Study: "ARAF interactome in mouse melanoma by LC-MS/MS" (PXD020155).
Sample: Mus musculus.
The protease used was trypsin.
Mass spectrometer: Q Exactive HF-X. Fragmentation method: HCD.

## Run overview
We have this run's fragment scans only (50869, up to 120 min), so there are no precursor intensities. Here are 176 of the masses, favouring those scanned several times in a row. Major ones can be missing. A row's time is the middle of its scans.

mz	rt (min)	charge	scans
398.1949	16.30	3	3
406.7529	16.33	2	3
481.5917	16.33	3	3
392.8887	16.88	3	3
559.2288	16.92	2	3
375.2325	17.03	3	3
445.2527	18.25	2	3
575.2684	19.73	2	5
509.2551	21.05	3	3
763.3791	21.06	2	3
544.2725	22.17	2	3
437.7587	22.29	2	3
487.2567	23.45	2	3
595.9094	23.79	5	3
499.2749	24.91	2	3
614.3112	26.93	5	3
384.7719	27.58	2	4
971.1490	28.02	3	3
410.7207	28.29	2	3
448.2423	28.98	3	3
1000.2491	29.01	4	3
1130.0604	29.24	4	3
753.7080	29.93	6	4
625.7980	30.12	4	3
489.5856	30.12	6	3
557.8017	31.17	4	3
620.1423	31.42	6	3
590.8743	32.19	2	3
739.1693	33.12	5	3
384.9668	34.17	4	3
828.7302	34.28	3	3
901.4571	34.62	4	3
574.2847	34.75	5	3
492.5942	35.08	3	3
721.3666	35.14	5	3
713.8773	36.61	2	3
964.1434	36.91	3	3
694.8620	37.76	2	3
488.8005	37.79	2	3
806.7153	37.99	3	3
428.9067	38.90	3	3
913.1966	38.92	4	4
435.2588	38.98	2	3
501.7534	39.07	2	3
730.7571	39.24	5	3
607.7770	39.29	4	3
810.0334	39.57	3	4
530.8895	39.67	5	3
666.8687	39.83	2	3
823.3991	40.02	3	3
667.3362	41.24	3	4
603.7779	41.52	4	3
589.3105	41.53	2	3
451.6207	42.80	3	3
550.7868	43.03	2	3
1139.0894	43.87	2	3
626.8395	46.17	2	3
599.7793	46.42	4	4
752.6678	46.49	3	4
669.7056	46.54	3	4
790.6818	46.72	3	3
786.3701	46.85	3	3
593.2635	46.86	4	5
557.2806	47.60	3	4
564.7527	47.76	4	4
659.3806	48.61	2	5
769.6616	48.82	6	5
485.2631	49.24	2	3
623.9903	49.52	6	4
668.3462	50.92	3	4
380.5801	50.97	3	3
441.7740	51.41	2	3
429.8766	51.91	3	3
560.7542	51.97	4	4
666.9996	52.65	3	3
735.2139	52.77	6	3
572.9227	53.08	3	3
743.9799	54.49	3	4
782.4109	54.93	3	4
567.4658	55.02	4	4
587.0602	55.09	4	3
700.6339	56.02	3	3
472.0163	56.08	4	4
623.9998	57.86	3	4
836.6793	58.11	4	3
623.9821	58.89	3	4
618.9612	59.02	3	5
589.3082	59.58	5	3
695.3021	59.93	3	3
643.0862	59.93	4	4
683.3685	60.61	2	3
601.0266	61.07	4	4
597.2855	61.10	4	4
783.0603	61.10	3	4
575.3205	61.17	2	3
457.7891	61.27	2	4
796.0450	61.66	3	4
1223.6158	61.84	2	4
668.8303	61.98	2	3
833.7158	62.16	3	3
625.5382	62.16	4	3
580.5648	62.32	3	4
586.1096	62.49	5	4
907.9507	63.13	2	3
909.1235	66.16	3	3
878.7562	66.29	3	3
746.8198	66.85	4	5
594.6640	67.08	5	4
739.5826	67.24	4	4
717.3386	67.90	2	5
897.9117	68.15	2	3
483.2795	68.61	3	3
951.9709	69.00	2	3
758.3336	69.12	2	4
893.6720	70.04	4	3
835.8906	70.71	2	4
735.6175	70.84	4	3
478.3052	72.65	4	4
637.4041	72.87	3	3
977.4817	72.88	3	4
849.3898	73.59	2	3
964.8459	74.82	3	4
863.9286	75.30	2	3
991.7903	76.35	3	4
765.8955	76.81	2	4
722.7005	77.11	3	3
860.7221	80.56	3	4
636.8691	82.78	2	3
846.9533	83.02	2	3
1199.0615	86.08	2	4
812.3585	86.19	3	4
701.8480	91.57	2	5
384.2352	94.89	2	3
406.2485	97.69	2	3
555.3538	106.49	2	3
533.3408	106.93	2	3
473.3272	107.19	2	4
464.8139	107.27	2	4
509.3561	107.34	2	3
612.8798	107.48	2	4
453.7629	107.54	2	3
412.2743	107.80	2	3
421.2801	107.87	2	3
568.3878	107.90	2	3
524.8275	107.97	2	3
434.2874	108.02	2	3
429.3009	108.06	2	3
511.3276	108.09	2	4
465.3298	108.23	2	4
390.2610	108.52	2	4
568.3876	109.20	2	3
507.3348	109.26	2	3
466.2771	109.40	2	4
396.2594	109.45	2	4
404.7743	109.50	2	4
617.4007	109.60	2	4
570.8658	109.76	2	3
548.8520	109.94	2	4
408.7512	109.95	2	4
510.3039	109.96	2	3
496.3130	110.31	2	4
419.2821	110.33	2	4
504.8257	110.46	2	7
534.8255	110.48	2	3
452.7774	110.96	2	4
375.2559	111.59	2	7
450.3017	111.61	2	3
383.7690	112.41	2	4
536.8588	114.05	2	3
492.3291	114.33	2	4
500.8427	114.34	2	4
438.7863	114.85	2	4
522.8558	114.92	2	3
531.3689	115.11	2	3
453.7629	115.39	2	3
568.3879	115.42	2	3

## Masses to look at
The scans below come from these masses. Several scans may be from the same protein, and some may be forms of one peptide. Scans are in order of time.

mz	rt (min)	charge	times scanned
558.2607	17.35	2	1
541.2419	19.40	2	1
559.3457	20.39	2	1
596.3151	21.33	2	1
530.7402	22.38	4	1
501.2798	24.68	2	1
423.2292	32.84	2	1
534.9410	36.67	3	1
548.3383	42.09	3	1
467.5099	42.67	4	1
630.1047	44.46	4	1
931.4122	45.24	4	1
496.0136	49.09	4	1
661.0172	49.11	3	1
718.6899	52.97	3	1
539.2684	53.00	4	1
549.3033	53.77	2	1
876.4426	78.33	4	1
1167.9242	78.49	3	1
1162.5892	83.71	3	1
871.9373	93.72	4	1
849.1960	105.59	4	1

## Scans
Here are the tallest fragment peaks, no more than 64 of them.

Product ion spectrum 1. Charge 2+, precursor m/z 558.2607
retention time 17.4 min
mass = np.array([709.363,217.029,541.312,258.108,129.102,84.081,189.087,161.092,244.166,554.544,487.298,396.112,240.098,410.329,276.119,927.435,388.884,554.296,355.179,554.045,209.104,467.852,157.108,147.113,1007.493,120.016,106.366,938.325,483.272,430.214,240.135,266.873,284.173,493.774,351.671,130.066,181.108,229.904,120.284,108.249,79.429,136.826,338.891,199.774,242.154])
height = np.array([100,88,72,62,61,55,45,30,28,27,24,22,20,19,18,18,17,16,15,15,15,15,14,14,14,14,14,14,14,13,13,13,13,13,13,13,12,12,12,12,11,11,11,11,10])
Best candidate: TSSMPEQAHK - 99%
Annotation: {"147.113": "y1", "284.173": "y2", "483.272": "y4", "709.363": "y6", "927.435": "y8", "189.087": "b2", "276.119": "b3", "129.102": "y1-H2O", "258.108": "b3-H2O", "161.092": "a2", "84.081": "immonium K-NH3"}

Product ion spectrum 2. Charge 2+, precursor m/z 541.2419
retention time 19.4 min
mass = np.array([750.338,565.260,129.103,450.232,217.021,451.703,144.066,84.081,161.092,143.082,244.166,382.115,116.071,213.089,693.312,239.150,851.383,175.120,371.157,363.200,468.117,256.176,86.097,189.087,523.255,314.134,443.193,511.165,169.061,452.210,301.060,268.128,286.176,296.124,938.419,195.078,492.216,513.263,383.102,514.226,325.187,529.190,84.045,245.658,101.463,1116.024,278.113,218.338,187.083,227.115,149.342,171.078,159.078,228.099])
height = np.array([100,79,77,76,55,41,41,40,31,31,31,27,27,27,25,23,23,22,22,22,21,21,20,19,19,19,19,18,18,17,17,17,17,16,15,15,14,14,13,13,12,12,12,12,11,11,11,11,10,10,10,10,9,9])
Best candidate: [Acetyl]-TSTGQDSSTR - 99%
Annotation: {"175.120": "y1", "363.200": "y3", "450.232": "y4", "565.260": "y5", "693.312": "y6", "750.338": "y7", "851.383": "y8", "938.419": "y9", "144.066": "b1", "213.089": "b2-H2O", "314.134": "b3-H2O", "371.157": "b4-H2O", "116.071": "a1", "84.045": "immonium Q-NH3"}

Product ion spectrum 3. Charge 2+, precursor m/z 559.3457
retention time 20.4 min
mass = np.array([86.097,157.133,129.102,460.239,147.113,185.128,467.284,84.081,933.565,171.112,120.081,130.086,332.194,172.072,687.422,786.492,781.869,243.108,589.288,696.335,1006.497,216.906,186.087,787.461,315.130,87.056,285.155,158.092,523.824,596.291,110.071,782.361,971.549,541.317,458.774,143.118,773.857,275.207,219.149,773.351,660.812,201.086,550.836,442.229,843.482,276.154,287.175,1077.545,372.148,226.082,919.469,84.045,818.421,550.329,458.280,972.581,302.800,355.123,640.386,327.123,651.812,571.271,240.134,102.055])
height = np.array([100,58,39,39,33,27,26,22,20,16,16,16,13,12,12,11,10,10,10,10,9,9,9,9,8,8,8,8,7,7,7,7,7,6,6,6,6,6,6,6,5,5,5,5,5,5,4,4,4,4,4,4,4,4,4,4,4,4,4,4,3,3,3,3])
Best candidate: AIFVGRAQKK - 99%
Annotation: {"147.113": "y1", "275.207": "y2", "687.422": "y6", "786.492": "y7", "933.565": "y8", "467.284": "y8^2+", "523.824": "y9^2+", "185.128": "b2", "332.194": "b3", "843.482": "b8", "129.102": "y1-H2O", "130.086": "y1-NH3", "458.774": "y8-NH3^2+", "157.133": "a2", "550.836": "prec-NH3^2+", "84.045": "immonium Q-NH3", "84.081": "immonium K-NH3", "86.097": "immonium L/I", "120.081": "immonium F"}

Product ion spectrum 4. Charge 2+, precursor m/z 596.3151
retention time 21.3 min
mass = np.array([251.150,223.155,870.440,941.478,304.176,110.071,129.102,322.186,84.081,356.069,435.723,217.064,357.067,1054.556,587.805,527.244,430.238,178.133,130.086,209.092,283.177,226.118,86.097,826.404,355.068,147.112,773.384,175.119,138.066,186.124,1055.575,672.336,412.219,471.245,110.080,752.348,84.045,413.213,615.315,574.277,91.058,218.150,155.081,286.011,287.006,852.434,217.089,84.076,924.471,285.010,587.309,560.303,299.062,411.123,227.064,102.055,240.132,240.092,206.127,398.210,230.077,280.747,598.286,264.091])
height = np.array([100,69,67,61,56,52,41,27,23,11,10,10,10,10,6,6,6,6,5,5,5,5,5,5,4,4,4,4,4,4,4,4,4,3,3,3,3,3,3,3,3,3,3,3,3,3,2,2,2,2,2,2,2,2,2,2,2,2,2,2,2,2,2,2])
Best candidate: HLAPTGNAPASR - 99%
Annotation: {"175.119": "y1", "430.238": "y4", "615.315": "y6", "672.336": "y7", "773.384": "y8", "870.440": "y9", "435.723": "y9^2+", "941.478": "y10", "471.245": "y10^2+", "1054.556": "y11", "251.150": "b2", "322.186": "b3", "413.213": "y4-NH3", "598.286": "y6-NH3", "852.434": "y9-H2O", "304.176": "b3-H2O", "223.155": "a2", "587.309": "prec-H2O^2+", "587.805": "prec-NH3^2+", "240.132": "int(APA)", "86.097": "immonium L/I", "110.071": "immonium H"}

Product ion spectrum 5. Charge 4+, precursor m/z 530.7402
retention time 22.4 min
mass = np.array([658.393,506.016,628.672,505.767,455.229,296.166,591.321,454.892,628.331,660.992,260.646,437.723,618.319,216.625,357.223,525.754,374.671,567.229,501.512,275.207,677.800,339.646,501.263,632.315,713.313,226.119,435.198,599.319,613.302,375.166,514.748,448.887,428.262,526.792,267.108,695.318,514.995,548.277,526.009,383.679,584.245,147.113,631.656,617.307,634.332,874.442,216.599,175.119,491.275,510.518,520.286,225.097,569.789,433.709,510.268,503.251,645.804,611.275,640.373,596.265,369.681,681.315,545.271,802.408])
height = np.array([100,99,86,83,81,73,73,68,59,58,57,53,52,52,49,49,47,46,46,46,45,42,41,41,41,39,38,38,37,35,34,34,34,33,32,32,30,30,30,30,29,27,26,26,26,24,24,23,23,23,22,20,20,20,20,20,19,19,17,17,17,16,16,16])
Best candidate: HEDANKAVEEMNGKEM[Oxidation]SGK - 70%; or HEDANKAVEEM[Oxidation]NGKEMSGK - 20%
Annotation for the leading candidate: {"147.113": "y1", "433.709": "y8^2+", "677.800": "y12^2+", "267.108": "b2", "695.318": "b6", "383.679": "b7^2+", "375.166": "b10^3+", "713.313": "b13^2+", "503.251": "y5-CH4SO", "802.408": "y8-CH4SO", "645.804": "y12-CH4SO^2+", "339.646": "b6-NH3^2+", "374.671": "b7-H2O^2+"}

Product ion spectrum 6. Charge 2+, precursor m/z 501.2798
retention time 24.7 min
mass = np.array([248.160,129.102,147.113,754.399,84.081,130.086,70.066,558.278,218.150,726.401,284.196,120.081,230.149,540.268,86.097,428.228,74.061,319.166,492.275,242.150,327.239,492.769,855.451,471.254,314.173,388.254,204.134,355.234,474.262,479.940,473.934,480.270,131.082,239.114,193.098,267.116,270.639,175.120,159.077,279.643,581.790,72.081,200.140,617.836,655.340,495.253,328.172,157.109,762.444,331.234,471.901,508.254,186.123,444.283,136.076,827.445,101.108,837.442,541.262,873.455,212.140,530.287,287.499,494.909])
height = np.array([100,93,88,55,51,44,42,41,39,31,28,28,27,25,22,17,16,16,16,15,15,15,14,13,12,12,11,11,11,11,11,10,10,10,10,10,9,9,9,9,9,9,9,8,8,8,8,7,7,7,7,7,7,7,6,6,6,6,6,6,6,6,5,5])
Best candidate: RWQSPVTK - 98%
Annotation: {"147.113": "y1", "248.160": "y2", "444.283": "y4", "471.254": "b3", "558.278": "b4", "279.643": "b4^2+", "655.340": "b5", "328.172": "b5^2+", "754.399": "b6", "855.451": "b7", "428.228": "b7^2+", "129.102": "y1-H2O", "130.086": "y1-NH3", "230.149": "y2-H2O", "827.445": "y7-H2O", "540.268": "b4-H2O", "270.639": "b4-H2O^2+", "319.166": "b5-H2O^2+", "837.442": "b7-H2O", "530.287": "a4", "726.401": "a6", "492.275": "prec-H2O^2+", "492.769": "prec-NH3^2+", "70.066": "immonium P", "72.081": "immonium V", "74.061": "immonium T", "84.081": "immonium K-NH3", "101.108": "immonium K"}

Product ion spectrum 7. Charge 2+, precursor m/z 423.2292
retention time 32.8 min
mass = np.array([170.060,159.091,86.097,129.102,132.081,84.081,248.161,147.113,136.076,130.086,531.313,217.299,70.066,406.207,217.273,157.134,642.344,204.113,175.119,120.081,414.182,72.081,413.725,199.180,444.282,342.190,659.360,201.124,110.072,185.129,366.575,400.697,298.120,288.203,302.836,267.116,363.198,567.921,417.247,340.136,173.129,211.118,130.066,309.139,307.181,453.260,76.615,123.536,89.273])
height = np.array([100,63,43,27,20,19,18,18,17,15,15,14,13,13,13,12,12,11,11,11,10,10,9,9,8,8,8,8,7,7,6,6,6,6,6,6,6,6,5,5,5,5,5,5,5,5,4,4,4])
Compared with scan 6, this peptide measures about 156.10 Da lighter. Recurring here: scan 6's y1, y2 and y4.
Best candidate: WQSPVTK - 98%
Annotation: {"147.113": "y1", "248.161": "y2", "444.282": "y4", "531.313": "y5", "129.102": "y1-H2O", "130.086": "y1-NH3", "642.344": "y6-NH3", "298.120": "b2-NH3", "70.066": "immonium P", "72.081": "immonium V", "84.081": "immonium K-NH3", "159.091": "immonium W"}

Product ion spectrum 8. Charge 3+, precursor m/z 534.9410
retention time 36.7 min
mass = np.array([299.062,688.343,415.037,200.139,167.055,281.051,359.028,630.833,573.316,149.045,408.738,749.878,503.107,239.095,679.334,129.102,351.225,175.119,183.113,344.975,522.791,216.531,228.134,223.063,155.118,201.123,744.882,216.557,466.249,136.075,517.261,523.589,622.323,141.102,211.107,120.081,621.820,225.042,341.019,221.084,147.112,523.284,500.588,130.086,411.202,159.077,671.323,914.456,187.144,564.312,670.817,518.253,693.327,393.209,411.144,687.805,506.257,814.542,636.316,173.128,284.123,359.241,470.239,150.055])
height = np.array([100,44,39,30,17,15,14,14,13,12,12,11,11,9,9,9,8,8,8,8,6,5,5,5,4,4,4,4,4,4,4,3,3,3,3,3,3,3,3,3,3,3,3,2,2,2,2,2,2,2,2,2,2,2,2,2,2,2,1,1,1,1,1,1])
Best candidate: NLDDTIDDEKLRR - 99%
Annotation: {"175.119": "y1", "351.225": "y5^2+", "408.738": "y6^2+", "466.249": "y7^2+", "522.791": "y8^2+", "573.316": "y9^2+", "630.833": "y10^2+", "688.343": "y11^2+", "744.882": "y12^2+", "228.134": "b2", "914.456": "y7-NH3", "564.312": "y9-H2O^2+", "621.820": "y10-H2O^2+", "622.323": "y10-NH3^2+", "679.334": "y11-H2O^2+", "211.107": "b2-NH3", "200.139": "a2"}

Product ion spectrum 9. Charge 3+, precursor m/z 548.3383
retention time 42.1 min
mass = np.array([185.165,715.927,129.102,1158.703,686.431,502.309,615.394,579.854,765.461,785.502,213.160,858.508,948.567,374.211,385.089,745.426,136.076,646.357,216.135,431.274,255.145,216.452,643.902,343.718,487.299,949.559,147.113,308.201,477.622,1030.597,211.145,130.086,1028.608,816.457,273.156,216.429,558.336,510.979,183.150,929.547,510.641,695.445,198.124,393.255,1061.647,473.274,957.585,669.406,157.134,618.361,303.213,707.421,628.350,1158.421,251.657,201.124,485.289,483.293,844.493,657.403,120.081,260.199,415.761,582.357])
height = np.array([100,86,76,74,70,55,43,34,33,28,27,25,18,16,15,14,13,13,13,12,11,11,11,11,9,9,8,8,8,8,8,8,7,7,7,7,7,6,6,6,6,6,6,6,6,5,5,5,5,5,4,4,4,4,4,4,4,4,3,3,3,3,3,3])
Best candidate: IVGSKPLYVALAQRK - 99%
Annotation: {"147.113": "y1", "303.213": "y2", "431.274": "y3", "502.309": "y4", "251.657": "y4^2+", "615.394": "y5", "308.201": "y5^2+", "686.431": "y6", "343.718": "y6^2+", "785.502": "y7", "393.255": "y7^2+", "948.567": "y8", "1061.647": "y9", "1158.703": "y10", "579.854": "y10^2+", "643.902": "y11^2+", "715.927": "y13^2+", "477.622": "y13^3+", "765.461": "y14^2+", "510.641": "y14^3+", "213.160": "b2", "582.357": "b6", "695.445": "b7", "858.508": "b8", "957.585": "b9", "1028.608": "b10", "129.102": "y1-H2O", "130.086": "y1-NH3", "485.289": "y4-NH3", "669.406": "y6-NH3", "707.421": "y13-NH3^2+", "185.165": "a2", "183.150": "int(PL-CO)", "198.124": "int(SK-H2O)", "211.145": "int(PL)", "216.135": "int(SK)", "255.145": "int(GSK-H2O)", "273.156": "int(GSK)", "374.211": "int(PLY)", "473.274": "int(PLYV)", "136.076": "immonium Y", "510.979": "y14^3+ isotope"}

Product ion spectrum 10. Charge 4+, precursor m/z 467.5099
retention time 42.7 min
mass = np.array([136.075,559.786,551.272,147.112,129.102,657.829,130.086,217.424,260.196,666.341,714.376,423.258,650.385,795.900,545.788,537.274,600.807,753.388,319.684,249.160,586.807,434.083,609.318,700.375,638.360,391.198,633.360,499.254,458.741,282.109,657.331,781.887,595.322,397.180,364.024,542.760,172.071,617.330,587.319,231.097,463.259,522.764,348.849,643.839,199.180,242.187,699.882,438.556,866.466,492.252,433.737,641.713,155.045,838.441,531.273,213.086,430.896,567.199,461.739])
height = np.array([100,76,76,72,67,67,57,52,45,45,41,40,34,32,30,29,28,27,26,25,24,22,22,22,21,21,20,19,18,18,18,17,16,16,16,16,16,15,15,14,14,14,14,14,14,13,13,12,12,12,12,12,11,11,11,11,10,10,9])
Best candidate: QERISRYQGVNLYIK - 99%
Annotation: {"147.112": "y1", "260.196": "y2", "423.258": "y3", "650.385": "y5", "531.273": "b8^2+", "559.786": "b9^2+", "609.318": "b10^2+", "666.341": "b11^2+", "129.102": "y1-H2O", "130.086": "y1-NH3", "242.187": "y2-H2O", "633.360": "y5-NH3", "397.180": "b3-NH3", "753.388": "b6-NH3", "522.764": "b8-NH3^2+", "551.272": "b9-NH3^2+", "600.807": "b10-NH3^2+", "657.331": "b11-H2O^2+", "657.829": "b11-NH3^2+", "714.376": "b12-NH3^2+", "795.900": "b13-NH3^2+", "391.198": "int(NLY)", "136.075": "immonium Y"}

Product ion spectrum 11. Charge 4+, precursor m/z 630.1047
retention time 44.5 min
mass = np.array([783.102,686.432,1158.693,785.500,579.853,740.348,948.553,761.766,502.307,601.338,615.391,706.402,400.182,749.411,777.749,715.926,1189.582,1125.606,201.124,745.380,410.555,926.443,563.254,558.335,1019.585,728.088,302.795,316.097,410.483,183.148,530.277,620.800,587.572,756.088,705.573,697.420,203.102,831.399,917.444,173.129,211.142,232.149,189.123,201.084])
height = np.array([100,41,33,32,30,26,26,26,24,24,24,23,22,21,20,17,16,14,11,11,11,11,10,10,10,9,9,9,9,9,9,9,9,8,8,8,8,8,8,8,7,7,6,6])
Relative to scan 9, this peptide measures about 874.40 Da heavier. Shared peaks include that scan's y4, y5, y6, y7, y8, y10, y10^2+ and y13^2+.
Best candidate: AVTEM[Oxidation]NGRIVGSKPLYVALAQRK - 90%
Annotation: {"502.307": "y4", "615.391": "y5", "686.432": "y6", "785.500": "y7", "948.553": "y8", "1158.693": "y10", "579.853": "y10^2+", "715.926": "y13^2+", "706.402": "y19^3+", "749.411": "y20^3+", "783.102": "y21^3+", "587.572": "y21^4+", "173.129": "int(VT-CO)", "183.148": "int(PL-CO)", "201.124": "int(VT)", "211.142": "int(PL)"}

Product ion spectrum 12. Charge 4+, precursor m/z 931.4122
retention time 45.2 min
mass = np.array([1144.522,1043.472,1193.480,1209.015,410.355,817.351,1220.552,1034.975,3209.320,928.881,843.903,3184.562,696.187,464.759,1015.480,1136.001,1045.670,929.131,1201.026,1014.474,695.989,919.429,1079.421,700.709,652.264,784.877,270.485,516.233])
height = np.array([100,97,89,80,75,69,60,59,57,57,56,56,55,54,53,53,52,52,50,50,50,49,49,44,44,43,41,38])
Best candidate: TDEDRTVM[Oxidation]DGGLESDGPNMTENGLEDESRPQRR - 60%; or something unlisted - 40%
Annotation: {"464.759": "y7^2+", "843.903": "y14^2+", "1043.472": "y18^2+", "695.989": "y18^3+", "1144.522": "y20^2+", "1209.015": "y21^2+", "817.351": "b7", "1079.421": "b9", "1193.480": "b11", "784.877": "y13-NH3^2+", "1034.975": "y18-NH3^2+", "1136.001": "y20-NH3^2+"}

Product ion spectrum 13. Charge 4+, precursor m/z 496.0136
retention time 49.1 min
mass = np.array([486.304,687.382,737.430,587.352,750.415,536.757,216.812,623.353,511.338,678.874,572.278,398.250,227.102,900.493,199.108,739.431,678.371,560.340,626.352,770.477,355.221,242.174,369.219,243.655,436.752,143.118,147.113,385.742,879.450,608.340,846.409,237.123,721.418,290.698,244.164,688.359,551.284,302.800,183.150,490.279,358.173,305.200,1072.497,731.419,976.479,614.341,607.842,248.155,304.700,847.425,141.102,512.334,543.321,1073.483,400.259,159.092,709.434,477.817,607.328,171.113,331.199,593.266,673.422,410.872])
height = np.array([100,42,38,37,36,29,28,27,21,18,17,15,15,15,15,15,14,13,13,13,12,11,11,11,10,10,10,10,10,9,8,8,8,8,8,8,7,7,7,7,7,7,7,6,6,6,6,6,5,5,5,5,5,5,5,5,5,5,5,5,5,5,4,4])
Best candidate: GIKTPEIVAPESAHAAFDK - 99%
Annotation: {"147.113": "y1", "551.284": "y5", "846.409": "y8", "1072.497": "y10", "536.757": "y10^2+", "358.173": "y10^3+", "572.278": "y11^2+", "171.113": "b2", "400.259": "b4", "626.352": "b6", "739.431": "b7", "141.102": "b3-H2O^2+", "608.340": "b6-H2O", "721.418": "b7-H2O", "143.118": "a2"}

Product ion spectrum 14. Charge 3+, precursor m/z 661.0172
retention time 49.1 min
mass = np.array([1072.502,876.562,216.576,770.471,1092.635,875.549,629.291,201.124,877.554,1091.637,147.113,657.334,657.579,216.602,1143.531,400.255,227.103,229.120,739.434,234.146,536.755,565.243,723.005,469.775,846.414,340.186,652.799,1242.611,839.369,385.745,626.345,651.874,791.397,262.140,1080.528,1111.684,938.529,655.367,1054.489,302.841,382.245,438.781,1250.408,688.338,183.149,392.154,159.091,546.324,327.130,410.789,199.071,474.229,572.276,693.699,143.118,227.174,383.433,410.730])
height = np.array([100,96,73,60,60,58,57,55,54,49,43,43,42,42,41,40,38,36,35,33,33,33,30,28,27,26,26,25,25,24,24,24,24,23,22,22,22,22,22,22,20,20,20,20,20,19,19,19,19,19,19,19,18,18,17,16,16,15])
Same neutral mass as scan 13, in a different charge state and at about the same time. Shared peaks include scan 13's b4, b6, b7, y1, y8, y10, y10^2+ and y11^2+.
Best candidate: GIKTPEIVAPESAHAAFDK - 99%
Annotation: {"147.113": "y1", "262.140": "y2", "688.338": "y6", "846.414": "y8", "1072.502": "y10", "536.755": "y10^2+", "1143.531": "y11", "572.276": "y11^2+", "1242.611": "y12", "791.397": "y15^2+", "400.255": "b4", "626.345": "b6", "739.434": "b7", "1054.489": "y10-H2O", "382.245": "b4-H2O", "143.118": "a2", "340.186": "int(PEI)"}

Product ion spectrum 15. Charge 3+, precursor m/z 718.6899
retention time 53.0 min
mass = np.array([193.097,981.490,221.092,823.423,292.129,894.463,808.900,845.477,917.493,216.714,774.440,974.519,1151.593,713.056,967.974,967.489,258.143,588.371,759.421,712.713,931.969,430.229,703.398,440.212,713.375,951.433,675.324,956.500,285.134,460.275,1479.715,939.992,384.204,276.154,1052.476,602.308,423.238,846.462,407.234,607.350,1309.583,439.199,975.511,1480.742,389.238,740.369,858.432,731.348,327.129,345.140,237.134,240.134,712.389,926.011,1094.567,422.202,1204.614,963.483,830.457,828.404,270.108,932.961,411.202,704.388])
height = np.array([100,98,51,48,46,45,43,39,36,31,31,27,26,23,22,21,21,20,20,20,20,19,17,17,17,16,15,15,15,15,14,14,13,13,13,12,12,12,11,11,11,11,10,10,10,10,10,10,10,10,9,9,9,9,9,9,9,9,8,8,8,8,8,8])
Best candidate: GYAFVHFETQEAADKAIEK - 99%
Annotation: {"276.154": "y2", "389.238": "y3", "460.275": "y4", "588.371": "y5", "703.398": "y6", "774.440": "y7", "845.477": "y8", "423.238": "y8^2+", "974.519": "y9", "602.308": "y11^2+", "1479.715": "y13", "740.369": "y13^2+", "808.900": "y14^2+", "858.432": "y15^2+", "931.969": "y16^2+", "967.489": "y17^2+", "221.092": "b2", "292.129": "b3", "439.199": "b4", "675.324": "b6", "951.433": "b8", "1052.476": "b9", "1309.583": "b11", "258.143": "y2-H2O", "956.500": "y9-H2O", "193.097": "a2", "411.202": "a4", "237.134": "int(VH)", "285.134": "int(HF)", "384.204": "int(FVH)"}

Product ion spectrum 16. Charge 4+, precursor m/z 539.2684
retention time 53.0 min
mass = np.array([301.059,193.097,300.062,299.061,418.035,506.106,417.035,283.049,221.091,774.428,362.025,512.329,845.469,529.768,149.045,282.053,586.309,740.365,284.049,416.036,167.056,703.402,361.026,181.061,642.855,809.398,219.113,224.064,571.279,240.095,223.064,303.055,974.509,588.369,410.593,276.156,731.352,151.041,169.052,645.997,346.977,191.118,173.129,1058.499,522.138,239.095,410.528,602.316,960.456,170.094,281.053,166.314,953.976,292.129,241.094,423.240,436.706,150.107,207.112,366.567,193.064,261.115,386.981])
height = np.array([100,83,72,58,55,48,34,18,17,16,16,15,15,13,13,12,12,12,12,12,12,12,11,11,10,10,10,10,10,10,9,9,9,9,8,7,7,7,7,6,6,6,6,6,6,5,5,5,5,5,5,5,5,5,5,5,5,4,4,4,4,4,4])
Same neutral mass as scan 15, in a different charge state and at about the same time. Recurring here: scan 15's y5, y6, y7, y8, y8^2+, y9, y11^2+ and y13^2+.
Best candidate: GYAFVHFETQEAADKAIEK - 99%
Annotation: {"276.156": "y2", "588.369": "y5", "703.402": "y6", "774.428": "y7", "845.469": "y8", "423.240": "y8^2+", "974.509": "y9", "602.316": "y11^2+", "740.365": "y13^2+", "221.091": "b2", "292.129": "b3", "731.352": "y13-H2O^2+", "193.097": "a2"}

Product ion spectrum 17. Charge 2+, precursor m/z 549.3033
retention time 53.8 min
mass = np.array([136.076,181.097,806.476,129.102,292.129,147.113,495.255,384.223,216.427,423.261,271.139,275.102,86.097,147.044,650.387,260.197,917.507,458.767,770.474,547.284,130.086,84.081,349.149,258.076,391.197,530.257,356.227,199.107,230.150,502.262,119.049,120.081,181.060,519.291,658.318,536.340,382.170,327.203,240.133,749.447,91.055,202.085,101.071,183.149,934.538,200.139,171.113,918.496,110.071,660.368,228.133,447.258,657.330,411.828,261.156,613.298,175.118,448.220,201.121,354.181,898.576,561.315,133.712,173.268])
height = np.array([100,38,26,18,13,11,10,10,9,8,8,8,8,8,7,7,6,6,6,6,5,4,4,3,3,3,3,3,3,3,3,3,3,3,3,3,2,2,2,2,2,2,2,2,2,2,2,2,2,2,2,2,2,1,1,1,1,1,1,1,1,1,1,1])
Against scan 10, the neutral mass is about 769.42 Da lighter. The peaks in common include scan 10's y1, y2, y3 and y5.
Best candidate: YQGVNLYIK - 99%
Annotation: {"147.113": "y1", "260.197": "y2", "423.261": "y3", "536.340": "y4", "650.387": "y5", "806.476": "y7", "934.538": "y8", "292.129": "b2", "349.149": "b3", "448.220": "b4", "129.102": "y1-H2O", "130.086": "y1-NH3", "917.507": "y8-NH3", "275.102": "b2-NH3", "657.330": "b6-H2O", "658.318": "b6-NH3", "200.139": "int(NL-CO)", "228.133": "int(NL)", "271.139": "int(GVN)", "327.203": "int(VNL)", "384.223": "int(GVNL)", "391.197": "int(NLY)", "84.081": "immonium K-NH3", "86.097": "immonium L/I", "101.071": "immonium Q", "136.076": "immonium Y"}

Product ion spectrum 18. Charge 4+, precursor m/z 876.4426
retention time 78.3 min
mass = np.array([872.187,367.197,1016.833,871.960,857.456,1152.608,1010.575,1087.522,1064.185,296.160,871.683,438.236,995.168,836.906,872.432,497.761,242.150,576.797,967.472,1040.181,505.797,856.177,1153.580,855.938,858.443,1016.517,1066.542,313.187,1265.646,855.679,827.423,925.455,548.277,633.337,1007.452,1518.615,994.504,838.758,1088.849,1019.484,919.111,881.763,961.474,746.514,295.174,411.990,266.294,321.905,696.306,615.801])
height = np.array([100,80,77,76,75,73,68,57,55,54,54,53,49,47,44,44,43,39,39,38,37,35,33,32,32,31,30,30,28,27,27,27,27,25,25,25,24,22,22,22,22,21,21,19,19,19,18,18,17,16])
Best candidate: QLAAAFQEEFTVREDLM[Oxidation]GLAIGTHGANIQQAR with an M+1 precursor - 70%; or QLAAAFQ[Deamidated]EEFTVREDLM[Oxidation]GLAIGTHGANIQQAR - 15%; or something unlisted - 15%
Annotation for the leading candidate: {"857.456": "y8", "994.504": "y9", "497.761": "y9^2+", "548.277": "y10^2+", "1152.608": "y11", "576.797": "y11^2+", "1265.646": "y12", "633.337": "y12^2+", "827.423": "y16^2+", "838.758": "y23^3+", "967.472": "y26^3+", "1016.517": "y27^3+", "1040.181": "y28^3+", "1087.522": "y30^3+", "242.150": "b2", "313.187": "b3", "295.174": "b3-H2O", "296.160": "b3-NH3", "367.197": "b4-NH3", "438.236": "b5-NH3", "871.683": "prec-H2O^4+"}

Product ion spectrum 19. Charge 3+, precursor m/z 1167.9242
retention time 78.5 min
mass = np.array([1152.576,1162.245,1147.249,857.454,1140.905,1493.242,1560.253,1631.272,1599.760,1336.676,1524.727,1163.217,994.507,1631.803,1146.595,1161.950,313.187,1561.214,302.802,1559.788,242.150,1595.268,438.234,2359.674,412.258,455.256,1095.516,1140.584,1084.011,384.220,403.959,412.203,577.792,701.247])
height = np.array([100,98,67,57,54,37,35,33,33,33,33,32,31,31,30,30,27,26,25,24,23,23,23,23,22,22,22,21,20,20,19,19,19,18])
Best candidate: QLAAAFQEEFTVREDLM[Oxidation]GLAIGTHGANIQQAR - 60%; or something unlisted - 40%
Annotation: {"857.454": "y8", "994.507": "y9", "1152.576": "y11", "1336.676": "y13", "1559.788": "y28^2+", "1595.268": "y29^2+", "242.150": "b2", "313.187": "b3", "384.220": "b4", "455.256": "b5", "438.234": "b5-NH3", "1162.245": "prec-NH3^3+"}

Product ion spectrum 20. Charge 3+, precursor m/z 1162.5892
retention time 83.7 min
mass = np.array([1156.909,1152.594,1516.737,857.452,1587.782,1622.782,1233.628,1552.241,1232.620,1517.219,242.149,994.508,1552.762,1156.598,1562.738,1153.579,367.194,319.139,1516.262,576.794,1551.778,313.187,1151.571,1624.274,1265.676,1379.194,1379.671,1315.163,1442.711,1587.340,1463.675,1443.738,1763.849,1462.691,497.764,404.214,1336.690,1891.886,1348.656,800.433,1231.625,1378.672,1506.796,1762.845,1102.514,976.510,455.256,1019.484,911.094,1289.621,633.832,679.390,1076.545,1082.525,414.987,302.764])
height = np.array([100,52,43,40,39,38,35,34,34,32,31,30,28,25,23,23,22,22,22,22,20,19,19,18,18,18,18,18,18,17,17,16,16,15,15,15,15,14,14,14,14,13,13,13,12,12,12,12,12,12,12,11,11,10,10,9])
Best candidate: QLAAAFQEEFTVREDLMGLAIGTHGANIQQAR - 90%
Annotation: {"800.433": "y7", "857.452": "y8", "994.508": "y9", "497.764": "y9^2+", "1152.594": "y11", "576.794": "y11^2+", "1265.676": "y12", "1336.690": "y13", "1506.796": "y15", "1378.672": "y25^2+", "1442.711": "y26^2+", "1516.262": "y27^2+", "1551.778": "y28^2+", "1622.782": "y30^2+", "242.149": "b2", "313.187": "b3", "455.256": "b5", "1315.163": "b24^2+", "1379.194": "b26^2+", "367.194": "b4-NH3", "1102.514": "b20-NH3^2+", "1156.598": "prec-H2O^3+", "1156.909": "prec-NH3^3+"}

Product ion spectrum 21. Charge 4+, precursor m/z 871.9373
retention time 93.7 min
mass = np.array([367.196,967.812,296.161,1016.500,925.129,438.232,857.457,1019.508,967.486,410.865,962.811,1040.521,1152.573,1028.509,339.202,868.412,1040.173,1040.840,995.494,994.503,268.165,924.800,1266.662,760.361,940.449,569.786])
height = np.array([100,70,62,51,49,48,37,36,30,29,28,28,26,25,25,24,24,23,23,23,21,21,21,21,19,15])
Relative to scan 20, this peptide measures about 1.03 Da lighter. The peaks in common include scan 20's y8, y9 and y11.
Best candidate: [Gln->pyro-Glu]-QLAAAFQEEFTVREDLM[Oxidation]GLAIGTHGANIQQAR - 90%
Annotation: {"857.457": "y8", "994.503": "y9", "1152.573": "y11", "924.800": "y25^3+", "967.486": "y26^3+", "1016.500": "y27^3+", "1040.173": "y28^3+", "296.161": "b3", "367.196": "b4", "438.232": "b5", "268.165": "a3", "339.202": "a4", "925.129": "y25^3+ isotope", "967.812": "y26^3+ isotope"}

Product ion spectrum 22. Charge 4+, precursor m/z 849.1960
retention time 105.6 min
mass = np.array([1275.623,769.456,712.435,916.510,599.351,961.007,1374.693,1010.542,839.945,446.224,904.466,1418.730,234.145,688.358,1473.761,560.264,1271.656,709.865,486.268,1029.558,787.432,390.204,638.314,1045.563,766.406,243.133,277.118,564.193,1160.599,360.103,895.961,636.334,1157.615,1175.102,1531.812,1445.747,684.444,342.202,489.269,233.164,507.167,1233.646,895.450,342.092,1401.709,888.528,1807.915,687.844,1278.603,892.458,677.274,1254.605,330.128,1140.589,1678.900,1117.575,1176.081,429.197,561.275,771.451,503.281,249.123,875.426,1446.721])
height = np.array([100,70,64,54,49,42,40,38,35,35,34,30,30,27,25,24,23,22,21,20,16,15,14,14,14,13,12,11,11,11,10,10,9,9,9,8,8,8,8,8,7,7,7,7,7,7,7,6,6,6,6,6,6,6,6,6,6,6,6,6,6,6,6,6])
Best candidate: RVTEILGFEDDVVIEFIFNQLEVKNPDSK - 99%
Annotation: {"234.145": "y2", "446.224": "y4", "560.264": "y5", "688.358": "y6", "787.432": "y7", "1029.558": "y9", "1157.615": "y10", "1271.656": "y11", "636.334": "y11^2+", "1418.730": "y12", "709.865": "y12^2+", "1531.812": "y13", "766.406": "y13^2+", "839.945": "y14^2+", "1807.915": "y15", "904.466": "y15^2+", "961.007": "y16^2+", "1010.542": "y17^2+", "1175.102": "y20^2+", "486.268": "b4", "599.351": "b5", "712.435": "b6", "769.456": "b7", "1045.563": "b9", "1160.599": "b10", "1275.623": "b11", "638.314": "b11^2+", "1374.693": "b12", "687.844": "b12^2+", "1473.761": "b13", "429.197": "y4-NH3", "1140.589": "y10-NH3", "1401.709": "y12-NH3", "1445.747": "y25-H2O^2+", "684.444": "a6", "243.133": "int(EI)", "249.123": "int(FE-CO)", "277.118": "int(FE)", "330.128": "int(DDV)", "342.092": "int(EDD-H2O)", "342.202": "int(VIE)", "360.103": "int(EDD)", "390.204": "int(IEF)", "489.269": "int(VIEF)"}

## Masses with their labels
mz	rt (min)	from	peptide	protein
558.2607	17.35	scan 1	TSSMPEQAHK	Lonp2
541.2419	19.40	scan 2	[Acetyl]-TSTGQDSSTR	Hdac6
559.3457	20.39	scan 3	AIFVGRAQKK	Pabpc4
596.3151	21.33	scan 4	HLAPTGNAPASR	Pabpc4
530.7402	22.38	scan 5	HEDANKAVEEMNGKEM[Oxidation]SGK (site uncertain)	Pabpc4
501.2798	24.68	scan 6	RWQSPVTK	Srrm1
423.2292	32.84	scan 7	WQSPVTK	Srrm1
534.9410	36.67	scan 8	NLDDTIDDEKLRR	Pabpc4
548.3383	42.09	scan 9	IVGSKPLYVALAQRK	Pabpc4
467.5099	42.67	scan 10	QERISRYQGVNLYIK	Pabpc4
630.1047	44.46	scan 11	AVTEM[Oxidation]NGRIVGSKPLYVALAQRK	Pabpc4
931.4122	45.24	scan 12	TDEDRTVM[Oxidation]DGGLESDGPNMTENGLEDESRPQRR (uncertain)	Fxr2, if the peptide is right
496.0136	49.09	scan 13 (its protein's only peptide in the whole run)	GIKTPEIVAPESAHAAFDK	Sgpl1 (rests on one peptide)
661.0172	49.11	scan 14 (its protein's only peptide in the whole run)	GIKTPEIVAPESAHAAFDK	Sgpl1 (rests on one peptide)
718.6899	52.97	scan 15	GYAFVHFETQEAADKAIEK	Pabpc4
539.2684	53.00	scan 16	GYAFVHFETQEAADKAIEK	Pabpc4
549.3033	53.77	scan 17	YQGVNLYIK	Pabpc4
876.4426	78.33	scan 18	QLAAAFQEEFTVREDLM[Oxidation]GLAIGTHGANIQQAR with an M+1 precursor (uncertain)	Fxr2
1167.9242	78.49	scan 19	QLAAAFQEEFTVREDLM[Oxidation]GLAIGTHGANIQQAR (uncertain)	Fxr2, if the peptide is right
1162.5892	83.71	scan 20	QLAAAFQEEFTVREDLMGLAIGTHGANIQQAR	Fxr2
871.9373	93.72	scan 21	[Gln->pyro-Glu]-QLAAAFQEEFTVREDLM[Oxidation]GLAIGTHGANIQQAR	Fxr2
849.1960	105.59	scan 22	RVTEILGFEDDVVIEFIFNQLEVKNPDSK	Srrm1

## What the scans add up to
- Scans 3, 4, 5, 8, 9, 10, 11, 15, 16 and 17: 9 peptides of Polyadenylate-binding protein (Pabpc4, A3KFU5). These scans cover residues 139-157, 241-269, 285-312, 349-371 and 464-475 of its 631 residues.
- Scans 6, 7 and 22: 3 peptides of Serine/arginine repetitive matrix protein 1 (Srrm1, Q52KI8). These scans cover residues 55-83 and 547-554 of its 946 residues.